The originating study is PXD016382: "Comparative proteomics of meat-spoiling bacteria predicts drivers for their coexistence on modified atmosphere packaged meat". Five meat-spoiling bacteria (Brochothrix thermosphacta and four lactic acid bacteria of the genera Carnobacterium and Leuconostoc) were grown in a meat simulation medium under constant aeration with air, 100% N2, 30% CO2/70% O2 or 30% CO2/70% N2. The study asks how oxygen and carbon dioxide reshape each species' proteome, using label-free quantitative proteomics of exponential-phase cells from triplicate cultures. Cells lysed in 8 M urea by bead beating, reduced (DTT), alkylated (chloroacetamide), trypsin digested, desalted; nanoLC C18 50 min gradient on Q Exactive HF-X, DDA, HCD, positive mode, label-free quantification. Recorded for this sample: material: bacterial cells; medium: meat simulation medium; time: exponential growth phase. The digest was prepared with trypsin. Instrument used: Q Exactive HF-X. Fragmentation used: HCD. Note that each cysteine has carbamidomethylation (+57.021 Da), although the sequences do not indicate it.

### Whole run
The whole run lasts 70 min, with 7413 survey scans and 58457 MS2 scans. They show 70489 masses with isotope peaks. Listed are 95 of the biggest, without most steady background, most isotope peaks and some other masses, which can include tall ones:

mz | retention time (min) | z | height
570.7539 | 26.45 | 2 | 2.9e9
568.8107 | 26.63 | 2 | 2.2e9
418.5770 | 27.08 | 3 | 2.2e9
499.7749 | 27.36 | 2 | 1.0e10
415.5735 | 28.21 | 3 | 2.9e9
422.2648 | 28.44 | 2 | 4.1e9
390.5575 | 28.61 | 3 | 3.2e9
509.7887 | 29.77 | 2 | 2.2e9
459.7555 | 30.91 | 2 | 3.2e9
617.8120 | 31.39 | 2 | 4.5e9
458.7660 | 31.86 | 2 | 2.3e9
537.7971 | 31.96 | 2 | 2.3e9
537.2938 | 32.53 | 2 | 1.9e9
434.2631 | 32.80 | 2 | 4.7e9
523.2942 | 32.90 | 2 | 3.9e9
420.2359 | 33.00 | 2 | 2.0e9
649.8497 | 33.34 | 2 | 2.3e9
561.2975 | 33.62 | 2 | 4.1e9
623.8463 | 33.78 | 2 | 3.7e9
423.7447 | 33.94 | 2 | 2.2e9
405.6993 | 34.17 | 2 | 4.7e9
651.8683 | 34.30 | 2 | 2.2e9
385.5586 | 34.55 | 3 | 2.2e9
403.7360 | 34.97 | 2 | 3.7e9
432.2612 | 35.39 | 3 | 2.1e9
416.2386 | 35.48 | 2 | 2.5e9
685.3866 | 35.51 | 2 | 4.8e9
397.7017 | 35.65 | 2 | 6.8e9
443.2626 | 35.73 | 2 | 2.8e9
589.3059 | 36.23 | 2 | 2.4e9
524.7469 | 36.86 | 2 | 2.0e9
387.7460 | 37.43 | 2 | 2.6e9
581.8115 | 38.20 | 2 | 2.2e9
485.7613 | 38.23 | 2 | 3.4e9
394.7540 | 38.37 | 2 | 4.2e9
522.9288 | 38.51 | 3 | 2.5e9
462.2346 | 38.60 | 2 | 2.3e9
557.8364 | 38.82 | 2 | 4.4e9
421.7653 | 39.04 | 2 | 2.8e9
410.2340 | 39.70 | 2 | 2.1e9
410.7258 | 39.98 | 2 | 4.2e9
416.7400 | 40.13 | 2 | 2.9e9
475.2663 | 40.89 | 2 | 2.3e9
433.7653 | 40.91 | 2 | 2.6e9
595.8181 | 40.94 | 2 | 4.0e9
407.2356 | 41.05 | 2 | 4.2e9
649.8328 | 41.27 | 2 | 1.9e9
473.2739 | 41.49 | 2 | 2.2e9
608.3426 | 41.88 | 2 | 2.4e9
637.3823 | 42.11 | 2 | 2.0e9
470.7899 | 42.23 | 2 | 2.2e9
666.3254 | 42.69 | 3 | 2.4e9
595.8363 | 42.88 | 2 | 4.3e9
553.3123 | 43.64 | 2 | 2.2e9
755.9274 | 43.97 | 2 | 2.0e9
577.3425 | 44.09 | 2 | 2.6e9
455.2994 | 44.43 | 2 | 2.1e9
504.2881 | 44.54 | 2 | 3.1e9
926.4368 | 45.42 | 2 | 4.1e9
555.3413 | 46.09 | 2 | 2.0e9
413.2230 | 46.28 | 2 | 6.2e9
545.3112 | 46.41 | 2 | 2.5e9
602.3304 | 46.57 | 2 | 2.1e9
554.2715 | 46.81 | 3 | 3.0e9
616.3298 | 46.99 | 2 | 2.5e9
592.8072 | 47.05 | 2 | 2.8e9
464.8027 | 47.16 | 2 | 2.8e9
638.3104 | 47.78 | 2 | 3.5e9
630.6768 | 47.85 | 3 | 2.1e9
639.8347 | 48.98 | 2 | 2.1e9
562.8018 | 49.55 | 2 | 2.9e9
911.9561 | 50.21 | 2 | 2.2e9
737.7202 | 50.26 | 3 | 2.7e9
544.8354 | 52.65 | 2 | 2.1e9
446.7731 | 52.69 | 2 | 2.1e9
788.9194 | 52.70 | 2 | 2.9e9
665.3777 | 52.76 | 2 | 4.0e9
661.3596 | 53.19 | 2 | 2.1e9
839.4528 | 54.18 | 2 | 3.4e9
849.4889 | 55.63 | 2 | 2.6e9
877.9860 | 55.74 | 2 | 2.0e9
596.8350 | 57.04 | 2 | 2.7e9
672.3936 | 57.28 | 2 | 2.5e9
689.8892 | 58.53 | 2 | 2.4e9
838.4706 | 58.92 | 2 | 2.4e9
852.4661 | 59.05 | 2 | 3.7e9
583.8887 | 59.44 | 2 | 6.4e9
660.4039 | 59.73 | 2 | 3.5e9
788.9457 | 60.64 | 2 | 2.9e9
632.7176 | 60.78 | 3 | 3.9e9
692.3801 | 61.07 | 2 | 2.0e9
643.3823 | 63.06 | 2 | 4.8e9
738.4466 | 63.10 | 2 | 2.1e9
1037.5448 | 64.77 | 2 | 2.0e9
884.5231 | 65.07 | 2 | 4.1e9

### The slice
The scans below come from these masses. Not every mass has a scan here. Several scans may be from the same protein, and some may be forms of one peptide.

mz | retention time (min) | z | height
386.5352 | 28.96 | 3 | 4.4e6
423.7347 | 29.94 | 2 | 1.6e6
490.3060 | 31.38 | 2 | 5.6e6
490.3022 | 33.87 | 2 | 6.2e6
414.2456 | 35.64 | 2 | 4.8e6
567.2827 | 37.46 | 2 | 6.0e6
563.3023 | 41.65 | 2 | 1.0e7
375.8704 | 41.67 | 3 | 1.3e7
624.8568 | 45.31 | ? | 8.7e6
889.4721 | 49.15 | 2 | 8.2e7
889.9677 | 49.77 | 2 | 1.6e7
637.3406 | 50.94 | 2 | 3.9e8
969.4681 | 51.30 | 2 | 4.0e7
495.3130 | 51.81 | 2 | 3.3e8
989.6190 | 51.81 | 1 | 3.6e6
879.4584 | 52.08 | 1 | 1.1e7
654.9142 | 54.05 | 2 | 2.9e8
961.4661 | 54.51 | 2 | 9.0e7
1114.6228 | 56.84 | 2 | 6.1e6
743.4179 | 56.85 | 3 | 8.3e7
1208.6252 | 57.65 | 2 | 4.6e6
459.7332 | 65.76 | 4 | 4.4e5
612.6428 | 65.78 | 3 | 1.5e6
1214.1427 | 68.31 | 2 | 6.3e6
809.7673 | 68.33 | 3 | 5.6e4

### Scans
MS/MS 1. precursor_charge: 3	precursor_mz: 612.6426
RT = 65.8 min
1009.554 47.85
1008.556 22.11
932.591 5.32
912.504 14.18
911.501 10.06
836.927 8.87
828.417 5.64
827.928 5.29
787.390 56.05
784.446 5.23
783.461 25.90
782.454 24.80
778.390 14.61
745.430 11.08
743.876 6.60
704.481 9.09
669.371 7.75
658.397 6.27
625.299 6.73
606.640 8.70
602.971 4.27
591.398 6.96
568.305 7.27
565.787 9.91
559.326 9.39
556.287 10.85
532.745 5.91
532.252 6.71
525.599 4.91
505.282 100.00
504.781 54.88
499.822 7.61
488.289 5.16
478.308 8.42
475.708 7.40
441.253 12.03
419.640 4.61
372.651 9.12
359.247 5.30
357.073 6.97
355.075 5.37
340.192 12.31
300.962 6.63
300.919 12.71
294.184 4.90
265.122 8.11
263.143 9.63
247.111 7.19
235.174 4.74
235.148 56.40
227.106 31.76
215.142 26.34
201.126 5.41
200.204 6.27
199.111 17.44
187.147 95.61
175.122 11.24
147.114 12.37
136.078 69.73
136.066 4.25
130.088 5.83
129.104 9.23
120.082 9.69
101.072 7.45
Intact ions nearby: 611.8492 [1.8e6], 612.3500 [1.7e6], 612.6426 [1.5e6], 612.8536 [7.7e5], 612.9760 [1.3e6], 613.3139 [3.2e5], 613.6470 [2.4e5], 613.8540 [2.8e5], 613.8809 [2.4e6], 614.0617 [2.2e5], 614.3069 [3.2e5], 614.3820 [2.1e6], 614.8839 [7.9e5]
Fragment matches:
y1 +R	175.122
y3 +AL	359.247
y4 +E	488.289
y5 +A	559.326
y6 +V	658.397
y7 +S	745.430
y13++	743.876
y14++ +S	787.390
y15++ +V	836.927
b2 +YV	263.143
y14-H2O++	778.390
y15-H2O++	827.928
y15-NH3++	828.417
a2	235.148
prec-H2O+++	606.640
immonium Q	101.072
immonium Y	136.078
Interpretation: YVSLQDAYLSVAEALR with a calcium ion in place of two protons (+37.947 Da) (unlocalised), probability 0.90

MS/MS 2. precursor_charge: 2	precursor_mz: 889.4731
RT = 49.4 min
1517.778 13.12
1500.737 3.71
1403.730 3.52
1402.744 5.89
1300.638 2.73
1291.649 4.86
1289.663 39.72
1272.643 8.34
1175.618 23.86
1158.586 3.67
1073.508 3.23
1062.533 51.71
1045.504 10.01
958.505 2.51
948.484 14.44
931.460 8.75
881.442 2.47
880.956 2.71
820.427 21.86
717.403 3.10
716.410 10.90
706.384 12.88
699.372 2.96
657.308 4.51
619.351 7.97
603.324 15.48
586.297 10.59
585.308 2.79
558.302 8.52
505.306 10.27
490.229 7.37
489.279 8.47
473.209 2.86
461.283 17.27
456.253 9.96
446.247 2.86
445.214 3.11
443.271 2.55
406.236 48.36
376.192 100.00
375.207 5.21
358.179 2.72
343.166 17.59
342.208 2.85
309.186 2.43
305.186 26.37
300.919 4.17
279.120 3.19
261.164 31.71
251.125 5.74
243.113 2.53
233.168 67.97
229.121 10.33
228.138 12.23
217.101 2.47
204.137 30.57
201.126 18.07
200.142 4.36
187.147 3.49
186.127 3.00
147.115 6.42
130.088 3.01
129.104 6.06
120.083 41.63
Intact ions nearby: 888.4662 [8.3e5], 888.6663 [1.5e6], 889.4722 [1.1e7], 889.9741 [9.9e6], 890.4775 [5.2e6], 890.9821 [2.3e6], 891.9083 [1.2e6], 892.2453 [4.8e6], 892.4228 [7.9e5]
Fragment matches:
y1 +K	147.115
y2 +G	204.137
y3 +T	305.186
y4 +T	406.236
y5 +V	505.306
y6 +N	619.351
y7 +S	706.384
y8 +N	820.427
y9 +Q	948.484
y10 +N	1062.533
y11 +L	1175.618
y12 +N	1289.663
y13 +I	1402.744
y14 +D	1517.778
b2 +FI	261.164
b3 +D	376.192
b4 +I	489.279
b5 +N	603.324
b6 +L	716.410
b8 +NQ	958.505
y1-H2O	129.104
y1-NH3	130.088
y2-H2O	186.127
y9-NH3	931.460
y10-NH3	1045.504
y11-NH3	1158.586
y12-NH3	1272.643
b3-H2O	358.179
b5-H2O	585.308
b5-NH3	586.297
a2	233.168
a4	461.283
prec-NH3++	880.956
int IN-CO	200.142
int VT	201.126
int IN	228.138
int ID	229.121
int NQ	243.113
int IDI	342.208
int DIN	343.166
int IDIN	456.253
immonium F	120.083
Interpretation: FIDINLNQNSNVTTGK, probability 0.99

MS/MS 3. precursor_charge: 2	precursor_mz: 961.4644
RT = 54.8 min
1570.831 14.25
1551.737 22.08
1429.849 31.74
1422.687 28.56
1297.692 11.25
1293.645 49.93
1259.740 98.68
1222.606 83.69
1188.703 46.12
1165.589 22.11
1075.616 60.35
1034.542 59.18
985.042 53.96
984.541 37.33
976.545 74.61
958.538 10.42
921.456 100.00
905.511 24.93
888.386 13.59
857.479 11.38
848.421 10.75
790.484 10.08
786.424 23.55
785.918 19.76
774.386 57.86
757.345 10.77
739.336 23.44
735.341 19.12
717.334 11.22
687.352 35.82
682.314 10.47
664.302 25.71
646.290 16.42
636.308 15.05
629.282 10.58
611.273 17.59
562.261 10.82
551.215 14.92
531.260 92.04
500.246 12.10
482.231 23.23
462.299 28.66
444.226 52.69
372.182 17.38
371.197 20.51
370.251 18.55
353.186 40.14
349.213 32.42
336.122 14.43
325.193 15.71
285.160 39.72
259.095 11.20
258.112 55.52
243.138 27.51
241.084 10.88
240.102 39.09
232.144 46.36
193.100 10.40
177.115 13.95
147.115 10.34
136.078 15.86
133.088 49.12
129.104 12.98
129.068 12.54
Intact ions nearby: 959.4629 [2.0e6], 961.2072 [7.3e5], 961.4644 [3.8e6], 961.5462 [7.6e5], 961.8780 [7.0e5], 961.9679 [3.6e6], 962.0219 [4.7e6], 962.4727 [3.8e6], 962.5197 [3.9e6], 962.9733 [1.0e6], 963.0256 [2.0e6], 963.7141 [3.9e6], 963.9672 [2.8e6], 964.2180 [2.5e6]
Fragment matches:
y2 +GR	232.144
y4 +PD	444.226
y5 +S	531.260
y7 +GV	687.352
y8 +S	774.386
y9 +F	921.456
y10 +I	1034.542
y11 +M	1165.589
y12 +G	1222.606
y13 +A	1293.645
y14 +E	1422.687
y15 +E	1551.737
b2 +EQ	258.112
b3 +L	371.197
b4 +E	500.246
b5 +E	629.282
b7 +AG	757.345
b8 +M	888.386
b2-H2O	240.102
b2-NH3	241.084
b3-H2O	353.186
b4-H2O	482.231
b5-H2O	611.273
b6-H2O	682.314
b7-H2O	739.336
int AG	129.068
int LE	243.138
int EE	259.095
int LEE	372.182
Interpretation: EQLEEAGMIFSGVSPDGR, probability 0.99
Probable second peptide in the scan: GYDSAGIALVADQTVITTK, 2+, precursor 962.02. Ions: y1 147.115, b3 336.122, y3 349.213, y4 462.299, b6 551.215, b7 664.302, b8 735.341, y7 790.484, b9 848.421, y8 905.511, y9 976.545, y10 1075.616, y11 1188.703, y12 1259.740, y14 1429.849

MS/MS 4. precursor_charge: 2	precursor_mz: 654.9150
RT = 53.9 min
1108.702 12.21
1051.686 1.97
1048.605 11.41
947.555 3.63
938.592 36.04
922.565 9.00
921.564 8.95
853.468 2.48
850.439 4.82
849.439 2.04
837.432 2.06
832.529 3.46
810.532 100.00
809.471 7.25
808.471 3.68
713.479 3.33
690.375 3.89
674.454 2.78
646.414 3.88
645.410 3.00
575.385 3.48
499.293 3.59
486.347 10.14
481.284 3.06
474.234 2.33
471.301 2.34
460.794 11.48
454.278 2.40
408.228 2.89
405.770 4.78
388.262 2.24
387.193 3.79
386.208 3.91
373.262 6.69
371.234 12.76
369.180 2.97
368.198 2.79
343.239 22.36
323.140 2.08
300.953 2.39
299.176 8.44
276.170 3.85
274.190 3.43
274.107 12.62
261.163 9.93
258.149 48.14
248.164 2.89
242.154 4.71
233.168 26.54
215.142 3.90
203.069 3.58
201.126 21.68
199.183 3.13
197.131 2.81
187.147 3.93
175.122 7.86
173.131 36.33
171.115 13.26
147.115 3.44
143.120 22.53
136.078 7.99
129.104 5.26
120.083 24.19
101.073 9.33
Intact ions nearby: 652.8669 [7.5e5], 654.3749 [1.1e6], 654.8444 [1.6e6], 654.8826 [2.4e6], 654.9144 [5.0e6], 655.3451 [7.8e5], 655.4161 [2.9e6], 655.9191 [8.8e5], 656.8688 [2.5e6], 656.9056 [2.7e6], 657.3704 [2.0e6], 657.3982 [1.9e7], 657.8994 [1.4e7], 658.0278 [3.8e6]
Fragment matches:
y1 +R	175.122
y2 +V	274.190
y3 +V	373.262
y4 +I	486.347
y6 +NI	713.479
y7 +P	810.532
y7++	405.770
y8 +Q	938.592
y9 +I	1051.686
y10 +G	1108.702
b2 +SL	201.126
b3 +G	258.149
b4 +I	371.234
b5 +Q	499.293
y8-NH3	921.564
b5-H2O	481.284
a2	173.131
a4	343.239
a5	471.301
int LG-CO	143.120
int LG	171.115
int IQ	242.154
int GIQ	299.176
immonium Q	101.073
y8-NH3 isotope	922.565
Interpretation: SLGIQPNIIVVR, probability 0.85; alternatively SLGIQPNILVVR, probability 0.15
I/L variants: identical fragment masses.

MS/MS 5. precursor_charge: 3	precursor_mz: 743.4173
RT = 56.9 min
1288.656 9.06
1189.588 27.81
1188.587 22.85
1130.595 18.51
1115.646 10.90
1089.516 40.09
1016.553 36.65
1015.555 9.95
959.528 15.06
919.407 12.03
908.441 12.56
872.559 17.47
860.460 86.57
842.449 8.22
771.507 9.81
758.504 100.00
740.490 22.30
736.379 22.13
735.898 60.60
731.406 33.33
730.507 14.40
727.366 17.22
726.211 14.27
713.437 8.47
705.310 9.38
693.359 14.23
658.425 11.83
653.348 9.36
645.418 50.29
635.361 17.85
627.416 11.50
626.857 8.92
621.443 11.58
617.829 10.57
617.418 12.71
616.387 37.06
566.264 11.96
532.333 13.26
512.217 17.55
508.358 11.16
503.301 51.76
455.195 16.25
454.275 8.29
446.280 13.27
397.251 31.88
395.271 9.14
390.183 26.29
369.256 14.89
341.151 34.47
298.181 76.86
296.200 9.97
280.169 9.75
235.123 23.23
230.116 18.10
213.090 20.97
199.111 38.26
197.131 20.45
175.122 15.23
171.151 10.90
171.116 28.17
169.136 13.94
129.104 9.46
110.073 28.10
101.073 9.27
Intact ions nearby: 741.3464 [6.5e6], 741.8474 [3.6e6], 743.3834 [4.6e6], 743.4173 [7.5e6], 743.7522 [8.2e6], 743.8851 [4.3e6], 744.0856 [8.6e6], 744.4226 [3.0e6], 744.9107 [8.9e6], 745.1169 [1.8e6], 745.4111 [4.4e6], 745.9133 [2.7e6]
Fragment matches:
y1 +R	175.122
y4 +GTL	446.280
y5 +G	503.301
y6 +L	616.387
y8 +ED	860.460
y9 +V	959.528
y10 +G	1016.553
y11 +N	1130.595
b2 +HP	235.123
b5 +IIA	532.333
b6 +L	645.418
b7 +L	758.504
b12++	635.361
y8-H2O	842.449
y14-NH3++	727.366
b7-H2O	740.490
a6	617.418
a7	730.507
int PDQ	341.151
int PIIA	395.271
int PDQN	455.195
int PIIAL	508.358
int PDQNG	512.217
int PIIALL	621.443
immonium Q	101.073
immonium H	110.073
Interpretation: HPIIALLPDQNGVEDLGGTLR, probability 0.99

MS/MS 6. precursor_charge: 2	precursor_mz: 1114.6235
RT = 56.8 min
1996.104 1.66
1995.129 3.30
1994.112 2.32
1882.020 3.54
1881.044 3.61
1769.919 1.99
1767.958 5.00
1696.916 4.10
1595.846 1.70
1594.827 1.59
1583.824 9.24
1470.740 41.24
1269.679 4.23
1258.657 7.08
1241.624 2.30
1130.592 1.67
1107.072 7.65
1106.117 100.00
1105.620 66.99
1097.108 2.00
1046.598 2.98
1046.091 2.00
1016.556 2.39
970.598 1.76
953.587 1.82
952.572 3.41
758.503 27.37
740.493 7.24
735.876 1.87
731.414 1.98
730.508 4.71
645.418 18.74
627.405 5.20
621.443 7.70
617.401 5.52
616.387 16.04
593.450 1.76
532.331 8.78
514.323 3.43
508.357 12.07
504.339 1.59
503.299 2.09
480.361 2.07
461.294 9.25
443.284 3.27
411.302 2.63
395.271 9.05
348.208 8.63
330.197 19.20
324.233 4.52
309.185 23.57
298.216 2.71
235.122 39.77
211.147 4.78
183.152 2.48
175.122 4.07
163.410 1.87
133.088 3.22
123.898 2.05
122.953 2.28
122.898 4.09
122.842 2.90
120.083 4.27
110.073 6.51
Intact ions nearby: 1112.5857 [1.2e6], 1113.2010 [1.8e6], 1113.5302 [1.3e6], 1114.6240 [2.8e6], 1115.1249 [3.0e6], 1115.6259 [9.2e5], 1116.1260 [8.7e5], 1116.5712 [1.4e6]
Same neutral mass as scan 5, at another charge and at about the same time. Recurring here: that scan's b5, b6, b7, y1, y5, y6, y10 and y11.
Fragment matches:
y1 +R	175.122
y5	503.299
y6 +L	616.387
y7 +D	731.414
y10 +GVE	1016.556
y11 +N	1130.592
y12 +Q	1258.657
y14 +PD	1470.740
y14++	735.876
y15 +L	1583.824
y16 +L	1696.916
y17 +A	1767.958
y18 +I	1881.044
y19 +I	1994.112
y20++ +P	1046.091
b2 +HP	235.122
b3 +I	348.208
b4 +I	461.294
b5 +A	532.331
b6 +L	645.418
b7 +L	758.503
y12-NH3	1241.624
b3-H2O	330.197
b4-H2O	443.284
b5-H2O	514.323
b6-H2O	627.405
b7-H2O	740.493
b9-H2O	952.572
a5	504.339
a7	730.508
prec-H2O++	1105.620
prec-NH3++	1106.117
int PI-CO	183.152
int PI	211.147
int IIA	298.216
int PII	324.233
int PIIA	395.271
int IIAL	411.302
int PIIAL	508.357
int PIIALL	621.443
immonium H	110.073
y20++ isotope	1046.598
y19 isotope	1995.129
Interpretation: HPIIALLPDQNGVEDLGGTLR, probability 0.99

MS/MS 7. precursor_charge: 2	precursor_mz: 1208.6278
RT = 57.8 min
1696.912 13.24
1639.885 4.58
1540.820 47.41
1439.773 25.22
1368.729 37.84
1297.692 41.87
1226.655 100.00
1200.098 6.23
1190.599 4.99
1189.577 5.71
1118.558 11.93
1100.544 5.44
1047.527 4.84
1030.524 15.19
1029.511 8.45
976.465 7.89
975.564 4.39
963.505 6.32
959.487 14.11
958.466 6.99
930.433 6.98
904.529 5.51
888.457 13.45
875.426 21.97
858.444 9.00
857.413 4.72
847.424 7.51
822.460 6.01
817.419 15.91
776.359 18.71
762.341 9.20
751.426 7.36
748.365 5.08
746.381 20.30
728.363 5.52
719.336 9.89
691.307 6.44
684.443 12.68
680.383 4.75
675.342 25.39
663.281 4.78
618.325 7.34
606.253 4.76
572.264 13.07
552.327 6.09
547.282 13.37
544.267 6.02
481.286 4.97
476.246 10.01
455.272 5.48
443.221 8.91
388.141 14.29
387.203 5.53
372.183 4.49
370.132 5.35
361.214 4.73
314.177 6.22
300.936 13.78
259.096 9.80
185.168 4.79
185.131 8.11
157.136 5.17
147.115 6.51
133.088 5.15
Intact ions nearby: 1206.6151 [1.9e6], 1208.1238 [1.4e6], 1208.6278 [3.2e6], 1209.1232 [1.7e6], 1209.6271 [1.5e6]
Fragment matches: no ion series assigned
Interpretation: none found

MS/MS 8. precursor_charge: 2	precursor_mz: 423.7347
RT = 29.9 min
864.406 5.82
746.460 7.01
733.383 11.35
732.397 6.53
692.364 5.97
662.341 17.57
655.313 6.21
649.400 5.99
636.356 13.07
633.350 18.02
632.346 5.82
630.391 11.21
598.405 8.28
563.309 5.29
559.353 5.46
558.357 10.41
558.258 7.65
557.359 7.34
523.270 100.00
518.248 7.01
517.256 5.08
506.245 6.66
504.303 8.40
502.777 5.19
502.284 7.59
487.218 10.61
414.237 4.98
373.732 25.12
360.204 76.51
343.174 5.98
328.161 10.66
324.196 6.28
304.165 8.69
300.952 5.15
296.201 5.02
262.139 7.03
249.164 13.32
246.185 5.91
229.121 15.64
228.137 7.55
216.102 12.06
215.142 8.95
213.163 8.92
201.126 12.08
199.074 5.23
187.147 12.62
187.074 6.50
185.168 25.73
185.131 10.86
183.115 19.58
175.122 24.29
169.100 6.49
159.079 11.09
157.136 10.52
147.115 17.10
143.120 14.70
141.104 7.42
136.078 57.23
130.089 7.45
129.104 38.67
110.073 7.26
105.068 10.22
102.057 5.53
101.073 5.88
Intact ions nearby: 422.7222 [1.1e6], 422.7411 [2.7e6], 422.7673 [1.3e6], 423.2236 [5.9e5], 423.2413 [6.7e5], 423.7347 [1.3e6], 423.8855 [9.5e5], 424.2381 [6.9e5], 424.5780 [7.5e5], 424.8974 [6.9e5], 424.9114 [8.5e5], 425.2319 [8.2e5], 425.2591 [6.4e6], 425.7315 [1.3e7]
Fragment matches: no ion series assigned
Interpretation: no reliable match

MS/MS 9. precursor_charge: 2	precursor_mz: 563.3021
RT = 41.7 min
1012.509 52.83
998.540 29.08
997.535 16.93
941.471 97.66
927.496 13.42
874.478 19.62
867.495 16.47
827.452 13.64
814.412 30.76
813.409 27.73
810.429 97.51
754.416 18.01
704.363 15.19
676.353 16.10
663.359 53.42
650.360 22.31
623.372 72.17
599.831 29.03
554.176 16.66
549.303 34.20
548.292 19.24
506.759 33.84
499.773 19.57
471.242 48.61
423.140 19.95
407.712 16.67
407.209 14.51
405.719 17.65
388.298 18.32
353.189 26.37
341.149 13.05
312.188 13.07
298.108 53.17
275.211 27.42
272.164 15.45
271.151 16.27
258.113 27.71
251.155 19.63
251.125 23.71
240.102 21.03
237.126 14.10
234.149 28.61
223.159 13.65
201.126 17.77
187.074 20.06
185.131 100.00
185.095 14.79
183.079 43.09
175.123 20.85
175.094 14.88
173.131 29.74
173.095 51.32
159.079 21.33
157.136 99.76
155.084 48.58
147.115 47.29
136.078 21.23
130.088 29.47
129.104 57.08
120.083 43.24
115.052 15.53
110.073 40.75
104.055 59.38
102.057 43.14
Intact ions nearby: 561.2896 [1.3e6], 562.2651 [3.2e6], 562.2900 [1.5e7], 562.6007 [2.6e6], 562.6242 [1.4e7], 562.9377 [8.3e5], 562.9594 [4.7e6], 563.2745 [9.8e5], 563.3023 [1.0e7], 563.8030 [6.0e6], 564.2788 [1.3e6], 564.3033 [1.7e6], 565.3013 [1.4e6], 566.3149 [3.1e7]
Fragment matches:
y1 +K	147.115
y2 +K	275.211
y3 +I	388.298
y5 +CD	663.359
y6 +F	810.429
y6++	405.719
y7 +M	941.471
y7++	471.242
y8 +A	1012.509
y8++	506.759
b2 +LA	185.131
y1-H2O	129.104
y1-NH3	130.088
a2	157.136
int FCD	423.140
immonium M	104.055
immonium F	120.083
Interpretation: LAMFCDIKK, probability 0.99
Probable second peptide in the scan: EADATTVALHQWQSK, 3+, precursor 562.29. Ions: y2 234.149, y4 548.292, y5 676.353, y6 813.409, y8 997.535

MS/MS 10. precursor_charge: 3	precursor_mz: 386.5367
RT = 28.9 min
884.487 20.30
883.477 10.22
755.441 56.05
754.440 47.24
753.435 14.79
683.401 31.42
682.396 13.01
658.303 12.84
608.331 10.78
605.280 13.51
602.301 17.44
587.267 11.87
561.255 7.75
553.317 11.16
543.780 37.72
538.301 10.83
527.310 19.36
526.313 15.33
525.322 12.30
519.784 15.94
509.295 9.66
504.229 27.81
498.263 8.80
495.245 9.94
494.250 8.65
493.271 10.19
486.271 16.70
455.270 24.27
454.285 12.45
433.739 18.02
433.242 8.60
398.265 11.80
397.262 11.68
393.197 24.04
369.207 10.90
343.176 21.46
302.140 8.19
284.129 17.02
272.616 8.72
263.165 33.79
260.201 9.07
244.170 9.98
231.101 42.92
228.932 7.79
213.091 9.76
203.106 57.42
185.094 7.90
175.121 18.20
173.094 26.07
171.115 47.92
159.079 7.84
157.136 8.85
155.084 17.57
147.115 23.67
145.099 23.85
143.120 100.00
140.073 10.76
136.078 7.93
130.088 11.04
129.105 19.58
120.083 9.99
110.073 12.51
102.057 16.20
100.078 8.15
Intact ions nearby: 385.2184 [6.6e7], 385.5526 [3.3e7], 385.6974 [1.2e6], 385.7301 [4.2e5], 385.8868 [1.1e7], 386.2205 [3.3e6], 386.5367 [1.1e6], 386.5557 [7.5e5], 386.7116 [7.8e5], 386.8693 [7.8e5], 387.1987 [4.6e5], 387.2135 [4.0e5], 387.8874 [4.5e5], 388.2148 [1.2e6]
Fragment matches:
y1 +R	175.121
y3 +SM	393.197
y4 +E(-18.01)	504.229
y5 +T	605.280
y9++	543.780
b3 +ADR	343.176
b5 +PI	553.317
y5-H2O	587.267
a2	159.079
a5	525.322
Interpretation: ADRPITE(-18.01)SMR, probability 0.30; alternatively ADRPIT(-18.01)ESMR, probability 0.10
Same sequence; the site is what is uncertain.

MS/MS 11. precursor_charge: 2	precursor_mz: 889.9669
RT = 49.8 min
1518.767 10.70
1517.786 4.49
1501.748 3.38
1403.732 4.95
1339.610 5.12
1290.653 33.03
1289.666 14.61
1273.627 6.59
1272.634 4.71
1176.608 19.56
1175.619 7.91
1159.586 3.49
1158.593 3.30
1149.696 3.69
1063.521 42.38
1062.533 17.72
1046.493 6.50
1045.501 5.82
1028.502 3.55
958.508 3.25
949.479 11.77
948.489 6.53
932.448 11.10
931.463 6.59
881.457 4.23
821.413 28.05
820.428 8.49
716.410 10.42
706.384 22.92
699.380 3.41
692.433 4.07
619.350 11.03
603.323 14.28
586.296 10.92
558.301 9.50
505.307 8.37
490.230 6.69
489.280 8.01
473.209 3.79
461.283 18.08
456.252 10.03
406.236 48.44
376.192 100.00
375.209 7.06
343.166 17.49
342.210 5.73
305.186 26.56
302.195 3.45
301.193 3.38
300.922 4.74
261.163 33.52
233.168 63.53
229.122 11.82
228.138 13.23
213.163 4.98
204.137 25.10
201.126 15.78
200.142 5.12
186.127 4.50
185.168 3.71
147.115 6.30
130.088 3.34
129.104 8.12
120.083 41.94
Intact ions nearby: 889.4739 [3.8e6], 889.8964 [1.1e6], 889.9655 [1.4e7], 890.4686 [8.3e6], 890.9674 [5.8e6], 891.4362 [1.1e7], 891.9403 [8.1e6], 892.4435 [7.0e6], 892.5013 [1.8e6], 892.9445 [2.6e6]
Relative to scan 2, the neutral mass is about 0.99 Da heavier. Recurring here: scan 2's b8, y1, y2, y3, y4, y5, y6 and y7. Shifted by that mass: scan 2's y8 to 821.413, y9 to 949.479, y10 to 1063.521, y11 to 1176.608, y12 to 1290.653.
Fragment matches:
y1 +K	147.115
y2 +G	204.137
y3 +T	305.186
y4 +T	406.236
y5 +V	505.307
y6 +N	619.350
y7 +S	706.384
y8 +N(+0.98)	821.413
y9 +Q	949.479
y10 +N	1063.521
y11 +L	1176.608
y12 +N	1290.653
y13 +I	1403.732
y14 +D	1518.767
b2 +FI	261.163
b3 +D	376.192
b4 +I	489.280
b5 +N	603.323
b6 +L	716.410
b8 +NQ	958.508
y1-H2O	129.104
y1-NH3	130.088
y2-H2O	186.127
y9-H2O	931.463
y9-NH3	932.448
y10-H2O	1045.501
y10-NH3	1046.493
y11-H2O	1158.593
y11-NH3	1159.586
y12-H2O	1272.634
y12-NH3	1273.627
y14-NH3	1501.748
b5-NH3	586.296
b6-NH3	699.380
a2	233.168
a4	461.283
prec-NH3++	881.457
int IN-CO	200.142
int VT	201.126
int IN	228.138
int ID	229.122
int IDI	342.210
int DIN	343.166
int IDIN	456.252
immonium F	120.083
Interpretation: FIDINLNQN(+0.98)SNVTTGK, probability 0.95

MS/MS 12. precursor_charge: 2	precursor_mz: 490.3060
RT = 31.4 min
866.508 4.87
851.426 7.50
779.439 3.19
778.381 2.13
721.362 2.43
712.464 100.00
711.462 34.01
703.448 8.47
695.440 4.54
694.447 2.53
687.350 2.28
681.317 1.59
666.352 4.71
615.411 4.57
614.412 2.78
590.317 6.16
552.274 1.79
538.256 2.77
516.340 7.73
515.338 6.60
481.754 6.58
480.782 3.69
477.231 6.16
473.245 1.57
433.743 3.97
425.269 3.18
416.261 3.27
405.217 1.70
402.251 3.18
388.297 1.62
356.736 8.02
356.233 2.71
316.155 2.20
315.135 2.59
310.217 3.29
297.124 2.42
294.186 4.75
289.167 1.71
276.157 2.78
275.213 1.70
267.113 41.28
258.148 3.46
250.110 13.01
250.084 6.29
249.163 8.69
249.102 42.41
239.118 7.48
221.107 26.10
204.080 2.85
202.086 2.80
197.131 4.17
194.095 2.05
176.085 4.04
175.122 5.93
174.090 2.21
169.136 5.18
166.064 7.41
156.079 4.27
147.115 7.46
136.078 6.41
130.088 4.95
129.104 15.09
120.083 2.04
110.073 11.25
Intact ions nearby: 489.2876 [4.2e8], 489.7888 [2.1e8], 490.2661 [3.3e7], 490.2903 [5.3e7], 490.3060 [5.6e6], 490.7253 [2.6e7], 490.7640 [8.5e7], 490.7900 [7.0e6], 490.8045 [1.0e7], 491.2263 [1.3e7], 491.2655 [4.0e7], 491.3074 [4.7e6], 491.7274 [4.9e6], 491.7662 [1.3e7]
Fragment matches:
y1 +K	147.115
y2 +K	275.213
y3 +L	388.297
y6 +SEV	703.448
y7 +Y	866.508
y1-H2O	129.104
y1-NH3	130.088
a2	249.163
immonium Y	136.078
Interpretation: IYSEVLKK, probability 0.90
Probable second peptide in the scan: EHPVLLNR, 2+, precursor 489.29. Ions: y1 175.122, b2 267.113, y2 289.167, y3 402.251, y4 515.338, y5 614.412, y6 711.462

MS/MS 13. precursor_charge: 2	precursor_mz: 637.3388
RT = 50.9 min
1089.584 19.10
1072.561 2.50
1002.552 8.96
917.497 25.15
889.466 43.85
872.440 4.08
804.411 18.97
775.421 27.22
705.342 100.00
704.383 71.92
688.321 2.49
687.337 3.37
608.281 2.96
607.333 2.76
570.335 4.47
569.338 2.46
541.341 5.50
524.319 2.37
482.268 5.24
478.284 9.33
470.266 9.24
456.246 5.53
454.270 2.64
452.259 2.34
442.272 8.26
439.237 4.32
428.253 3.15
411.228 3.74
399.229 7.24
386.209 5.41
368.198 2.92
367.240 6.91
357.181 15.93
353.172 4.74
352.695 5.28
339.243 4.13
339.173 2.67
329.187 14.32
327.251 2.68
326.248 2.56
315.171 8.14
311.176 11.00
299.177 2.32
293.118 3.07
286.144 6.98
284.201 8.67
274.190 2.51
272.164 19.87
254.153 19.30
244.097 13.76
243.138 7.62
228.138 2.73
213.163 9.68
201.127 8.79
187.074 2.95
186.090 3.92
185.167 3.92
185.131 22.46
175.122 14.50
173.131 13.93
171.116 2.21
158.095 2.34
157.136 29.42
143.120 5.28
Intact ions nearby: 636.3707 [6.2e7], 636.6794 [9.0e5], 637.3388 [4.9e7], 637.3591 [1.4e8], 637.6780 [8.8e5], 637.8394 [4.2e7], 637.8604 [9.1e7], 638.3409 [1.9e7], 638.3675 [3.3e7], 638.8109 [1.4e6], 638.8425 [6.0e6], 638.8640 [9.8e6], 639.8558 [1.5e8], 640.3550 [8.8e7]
Fragment matches:
y1 +R	175.122
y6	608.281
y7 +P	705.342
y7++	353.172
y8 +V	804.411
y9 +L	917.497
b2 +AD	187.074
b3 +G	244.097
b4 +I	357.181
b5 +L	470.266
b6 +V	569.338
y1-NH3	158.095
y7-H2O	687.337
y7-NH3	688.321
b4-H2O	339.173
b5-H2O	452.259
a4	329.187
a5	442.272
a6	541.341
int VPG	254.153
int GIL	284.201
int DGI	286.144
int VPGG	311.176
int ILV	326.248
int LVPG	367.240
int DGIL	399.229
Interpretation: ADGILVPGGFGDR, probability 0.99

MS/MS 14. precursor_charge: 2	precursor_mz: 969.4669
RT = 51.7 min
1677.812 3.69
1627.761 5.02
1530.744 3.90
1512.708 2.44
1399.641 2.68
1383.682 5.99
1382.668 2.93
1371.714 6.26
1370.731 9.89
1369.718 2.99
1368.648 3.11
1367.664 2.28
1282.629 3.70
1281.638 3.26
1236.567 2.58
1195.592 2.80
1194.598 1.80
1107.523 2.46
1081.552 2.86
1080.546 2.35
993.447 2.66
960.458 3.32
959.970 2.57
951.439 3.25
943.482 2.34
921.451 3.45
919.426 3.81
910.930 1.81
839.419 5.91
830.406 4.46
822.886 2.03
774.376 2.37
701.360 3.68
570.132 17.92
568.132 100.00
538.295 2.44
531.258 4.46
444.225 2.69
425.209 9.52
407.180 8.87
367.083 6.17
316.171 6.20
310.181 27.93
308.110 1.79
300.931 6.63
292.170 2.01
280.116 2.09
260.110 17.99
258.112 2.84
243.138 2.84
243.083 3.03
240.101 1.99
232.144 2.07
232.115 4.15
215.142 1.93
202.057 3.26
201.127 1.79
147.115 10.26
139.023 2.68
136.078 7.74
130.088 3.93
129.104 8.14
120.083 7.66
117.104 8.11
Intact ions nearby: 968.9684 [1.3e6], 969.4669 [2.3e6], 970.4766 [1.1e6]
Against scan 3, this peptide measures about 16.01 Da heavier. Shared peaks include that scan's b2, y2, y4, y5, y8 and y9.
Fragment matches:
y2 +GR	232.144
y4 +PD	444.225
y5 +S	531.258
y8 +SGV	774.376
y9 +F	921.451
b2 +EQ	258.112
b2-H2O	240.101
prec-H2O++	960.458
immonium F	120.083
Interpretation: EQLEEAGM(+15.99)IFSGVSPDGR, probability 0.90
Probable second peptide in the scan: VCFFTSNHIEYIDYK, 2+, precursor 968.47. Ions: y1 147.115, b2 260.110, y2 310.181, b3 407.180, y3 425.209, y4 538.295, y5 701.360, y6 830.406, y7 943.482, y8 1080.546, y9 1194.598, y11 1382.668

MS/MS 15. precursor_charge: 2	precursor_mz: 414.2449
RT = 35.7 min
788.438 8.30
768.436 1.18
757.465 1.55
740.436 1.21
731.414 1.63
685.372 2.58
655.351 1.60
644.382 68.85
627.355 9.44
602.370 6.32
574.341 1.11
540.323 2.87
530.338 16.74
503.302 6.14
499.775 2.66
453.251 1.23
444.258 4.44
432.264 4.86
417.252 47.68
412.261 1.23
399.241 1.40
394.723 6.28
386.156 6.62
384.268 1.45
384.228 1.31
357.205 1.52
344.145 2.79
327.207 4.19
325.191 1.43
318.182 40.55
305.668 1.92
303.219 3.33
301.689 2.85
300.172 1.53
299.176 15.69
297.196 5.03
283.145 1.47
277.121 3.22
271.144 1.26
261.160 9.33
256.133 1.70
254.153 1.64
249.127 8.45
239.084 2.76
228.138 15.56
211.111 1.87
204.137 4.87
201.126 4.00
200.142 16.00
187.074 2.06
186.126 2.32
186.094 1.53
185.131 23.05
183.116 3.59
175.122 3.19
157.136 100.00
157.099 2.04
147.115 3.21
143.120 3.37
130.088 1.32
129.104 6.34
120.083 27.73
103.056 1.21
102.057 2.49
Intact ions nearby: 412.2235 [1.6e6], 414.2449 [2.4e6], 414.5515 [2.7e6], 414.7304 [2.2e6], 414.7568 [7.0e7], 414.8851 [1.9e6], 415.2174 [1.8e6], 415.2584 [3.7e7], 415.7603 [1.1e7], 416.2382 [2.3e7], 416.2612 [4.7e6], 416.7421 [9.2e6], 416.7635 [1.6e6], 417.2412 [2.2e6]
Fragment matches: no ion series assigned
Interpretation: not identified

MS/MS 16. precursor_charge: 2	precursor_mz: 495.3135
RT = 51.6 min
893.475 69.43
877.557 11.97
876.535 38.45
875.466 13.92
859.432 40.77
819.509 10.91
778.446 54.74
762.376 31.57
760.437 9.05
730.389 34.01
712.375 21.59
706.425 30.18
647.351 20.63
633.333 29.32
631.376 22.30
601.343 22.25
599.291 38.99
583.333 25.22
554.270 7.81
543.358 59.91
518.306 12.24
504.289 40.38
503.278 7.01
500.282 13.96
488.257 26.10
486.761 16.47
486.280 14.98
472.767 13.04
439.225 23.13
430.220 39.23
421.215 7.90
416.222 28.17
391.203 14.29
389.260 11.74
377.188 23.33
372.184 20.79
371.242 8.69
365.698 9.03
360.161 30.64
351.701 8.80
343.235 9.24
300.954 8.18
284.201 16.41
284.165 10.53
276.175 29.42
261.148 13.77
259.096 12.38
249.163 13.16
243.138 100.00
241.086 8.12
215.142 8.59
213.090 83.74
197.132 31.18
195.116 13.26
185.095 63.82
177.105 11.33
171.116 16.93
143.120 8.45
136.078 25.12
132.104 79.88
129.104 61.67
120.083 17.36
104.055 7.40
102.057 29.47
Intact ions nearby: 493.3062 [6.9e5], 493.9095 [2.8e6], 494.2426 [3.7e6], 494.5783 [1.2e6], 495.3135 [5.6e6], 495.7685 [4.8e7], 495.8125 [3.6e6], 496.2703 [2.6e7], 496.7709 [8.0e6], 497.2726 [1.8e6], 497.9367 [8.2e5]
Fragment matches:
y5	543.358
y6 +Y	706.425
y7 +L	819.509
y8 +G	876.535
b2 +LG	171.116
b3 +L	284.201
y1-H2O	129.104
y4-NH3++	215.142
a2	143.120
immonium Y	136.078
Interpretation: LGLYPSVLK, probability 0.90

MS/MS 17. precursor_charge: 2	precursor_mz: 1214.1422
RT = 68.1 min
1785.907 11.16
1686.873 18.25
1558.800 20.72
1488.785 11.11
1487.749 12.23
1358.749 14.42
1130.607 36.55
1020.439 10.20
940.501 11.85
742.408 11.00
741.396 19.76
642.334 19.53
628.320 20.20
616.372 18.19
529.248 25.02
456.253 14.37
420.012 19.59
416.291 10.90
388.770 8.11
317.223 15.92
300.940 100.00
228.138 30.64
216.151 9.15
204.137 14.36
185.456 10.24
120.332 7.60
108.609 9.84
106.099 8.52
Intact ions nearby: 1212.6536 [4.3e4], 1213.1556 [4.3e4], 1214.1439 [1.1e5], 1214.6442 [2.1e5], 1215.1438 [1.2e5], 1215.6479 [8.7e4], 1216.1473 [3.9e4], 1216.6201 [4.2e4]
Fragment matches:
y2 +GK	204.137
y3 +L	317.223
y4 +V	416.291
y6 +AE	616.372
y11	1130.607
y13 +DI	1358.749
y14 +E	1487.749
y15 +A	1558.800
y16 +Q	1686.873
y17 +V	1785.907
b2 +IN	228.138
b4 +ID	456.253
b5 +W	642.334
b6 +V	741.396
b8 +QA	940.501
int NIDW	529.248
Interpretation: INIDWVQAEDITAENVAEVLGK, probability 0.99

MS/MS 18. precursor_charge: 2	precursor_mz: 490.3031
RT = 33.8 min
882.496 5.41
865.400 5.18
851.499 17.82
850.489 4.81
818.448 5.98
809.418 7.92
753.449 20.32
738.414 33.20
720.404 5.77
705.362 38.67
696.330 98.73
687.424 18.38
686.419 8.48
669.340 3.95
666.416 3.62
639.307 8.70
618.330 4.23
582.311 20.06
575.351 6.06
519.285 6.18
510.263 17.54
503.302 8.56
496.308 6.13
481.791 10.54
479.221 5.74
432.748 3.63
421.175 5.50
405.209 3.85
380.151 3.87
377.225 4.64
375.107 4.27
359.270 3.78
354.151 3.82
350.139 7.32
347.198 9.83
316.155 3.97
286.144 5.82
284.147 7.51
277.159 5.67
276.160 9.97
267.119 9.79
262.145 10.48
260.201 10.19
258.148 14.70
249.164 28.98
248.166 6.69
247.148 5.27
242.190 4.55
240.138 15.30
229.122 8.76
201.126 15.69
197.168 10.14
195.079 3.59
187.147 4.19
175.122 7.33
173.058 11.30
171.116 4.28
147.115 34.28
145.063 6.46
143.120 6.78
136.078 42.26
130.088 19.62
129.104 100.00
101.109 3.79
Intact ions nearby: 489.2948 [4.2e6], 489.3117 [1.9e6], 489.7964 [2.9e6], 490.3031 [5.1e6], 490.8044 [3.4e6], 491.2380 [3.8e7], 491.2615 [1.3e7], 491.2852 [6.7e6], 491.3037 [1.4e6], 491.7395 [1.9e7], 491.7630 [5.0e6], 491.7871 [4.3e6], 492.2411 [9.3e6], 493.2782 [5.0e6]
Fragment matches:
y1 +K	147.115
y2 +L	260.201
y3 +V	359.270
y5 +SE	575.351
y6 +Y	738.414
y7 +I	851.499
b2 +KI	242.190
b6	720.404
y1-H2O	129.104
y1-NH3	130.088
a1	101.109
prec-NH3++	481.791
int SEV	316.155
int YSE	380.151
int YSEV	479.221
immonium Y	136.078
Interpretation: KIYSEVLK, probability 0.99

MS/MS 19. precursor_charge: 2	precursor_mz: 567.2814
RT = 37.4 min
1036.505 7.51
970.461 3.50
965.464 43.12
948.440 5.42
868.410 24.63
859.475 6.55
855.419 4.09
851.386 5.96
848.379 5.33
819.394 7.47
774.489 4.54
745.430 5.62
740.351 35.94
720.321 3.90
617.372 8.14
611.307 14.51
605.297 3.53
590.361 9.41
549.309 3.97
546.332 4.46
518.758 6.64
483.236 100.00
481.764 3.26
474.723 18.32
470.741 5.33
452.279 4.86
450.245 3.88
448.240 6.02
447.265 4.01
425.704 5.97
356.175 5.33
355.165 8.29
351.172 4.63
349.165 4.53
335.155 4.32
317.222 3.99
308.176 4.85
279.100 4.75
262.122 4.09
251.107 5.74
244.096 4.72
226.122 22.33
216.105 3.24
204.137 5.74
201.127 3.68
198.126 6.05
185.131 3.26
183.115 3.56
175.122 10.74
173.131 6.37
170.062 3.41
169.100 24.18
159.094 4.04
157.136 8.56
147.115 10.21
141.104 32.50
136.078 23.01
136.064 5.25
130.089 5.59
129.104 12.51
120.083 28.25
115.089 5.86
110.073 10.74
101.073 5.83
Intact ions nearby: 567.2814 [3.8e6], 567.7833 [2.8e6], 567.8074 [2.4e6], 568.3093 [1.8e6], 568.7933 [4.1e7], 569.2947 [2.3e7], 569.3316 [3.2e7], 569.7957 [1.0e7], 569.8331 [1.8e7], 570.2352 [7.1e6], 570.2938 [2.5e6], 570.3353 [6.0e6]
Fragment matches:
y1 +R	175.122
y2 +C	335.155
y3 +L	448.240
y4 +Y	611.307
y5 +E	740.351
y6 +Q	868.410
y7 +P	965.464
y7++	483.236
y8 +A	1036.505
y8++	518.758
b2 +PA	169.100
y6-NH3	851.386
y6-H2O++	425.704
y7-NH3	948.440
y7-NH3++	474.723
a2	141.104
int PQ-CO	198.126
int PQ	226.122
int PQE	355.165
immonium Q	101.073
immonium Y	136.078
Interpretation: PAPQEYLCR, probability 0.99

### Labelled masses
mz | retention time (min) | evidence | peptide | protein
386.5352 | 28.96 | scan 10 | ADRPITE(-18.01)SMR (only a guess) | pyrG, if the peptide is right
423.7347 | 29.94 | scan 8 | unassigned | -
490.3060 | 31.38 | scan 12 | IYSEVLKK | pyrG
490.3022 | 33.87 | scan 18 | KIYSEVLK | pyrG
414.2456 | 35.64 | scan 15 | unassigned | -
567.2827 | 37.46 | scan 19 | PAPQEYLCR | Oxidoreductase (A0A1D2LFT8)
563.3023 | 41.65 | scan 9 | LAMFCDIKK | pyrG
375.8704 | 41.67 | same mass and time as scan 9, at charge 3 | LAMFCDIKK | pyrG
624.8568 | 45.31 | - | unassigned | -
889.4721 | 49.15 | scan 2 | FIDINLNQNSNVTTGK | pyrG
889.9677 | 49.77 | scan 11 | FIDINLNQN(+0.98)SNVTTGK | pyrG
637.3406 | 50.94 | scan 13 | ADGILVPGGFGDR | pyrG
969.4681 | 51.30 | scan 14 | EQLEEAGM(+15.99)IFSGVSPDGR | pyrG
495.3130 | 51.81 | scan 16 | LGLYPSVLK | pyrG
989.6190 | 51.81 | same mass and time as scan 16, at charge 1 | LGLYPSVLK | pyrG
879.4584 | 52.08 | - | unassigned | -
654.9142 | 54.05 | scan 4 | SLGIQPNIIVVR | pyrG
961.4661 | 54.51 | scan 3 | EQLEEAGMIFSGVSPDGR | pyrG
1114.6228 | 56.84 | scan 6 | HPIIALLPDQNGVEDLGGTLR | pyrG
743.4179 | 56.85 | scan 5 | HPIIALLPDQNGVEDLGGTLR | pyrG
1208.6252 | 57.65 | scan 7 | unassigned | -
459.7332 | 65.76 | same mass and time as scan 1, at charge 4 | YVSLQDAYLSVAEALR plus a calcium ion in place of two protons (+37.947 Da), site not determined | pyrG
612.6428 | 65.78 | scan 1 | YVSLQDAYLSVAEALR + a calcium ion in place of two protons (+37.947 Da) (site open) | pyrG
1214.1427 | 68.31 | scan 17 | INIDWVQAEDITAENVAEVLGK | pyrG
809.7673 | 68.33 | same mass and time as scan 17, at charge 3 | INIDWVQAEDITAENVAEVLGK | pyrG

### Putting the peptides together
- Scans 1, 2, 3, 4, 5, 6, 9, 11, 12, 13, 14, 16, 17 and 18: 11 peptides of CTP synthase (pyrG, A0A1D2JY35). These scans cover residues 78-101, 201-212, 225-233, 299-314, 324-358, 412-441 and 472-489 of its 533 residues. Scan 10 may belong here too.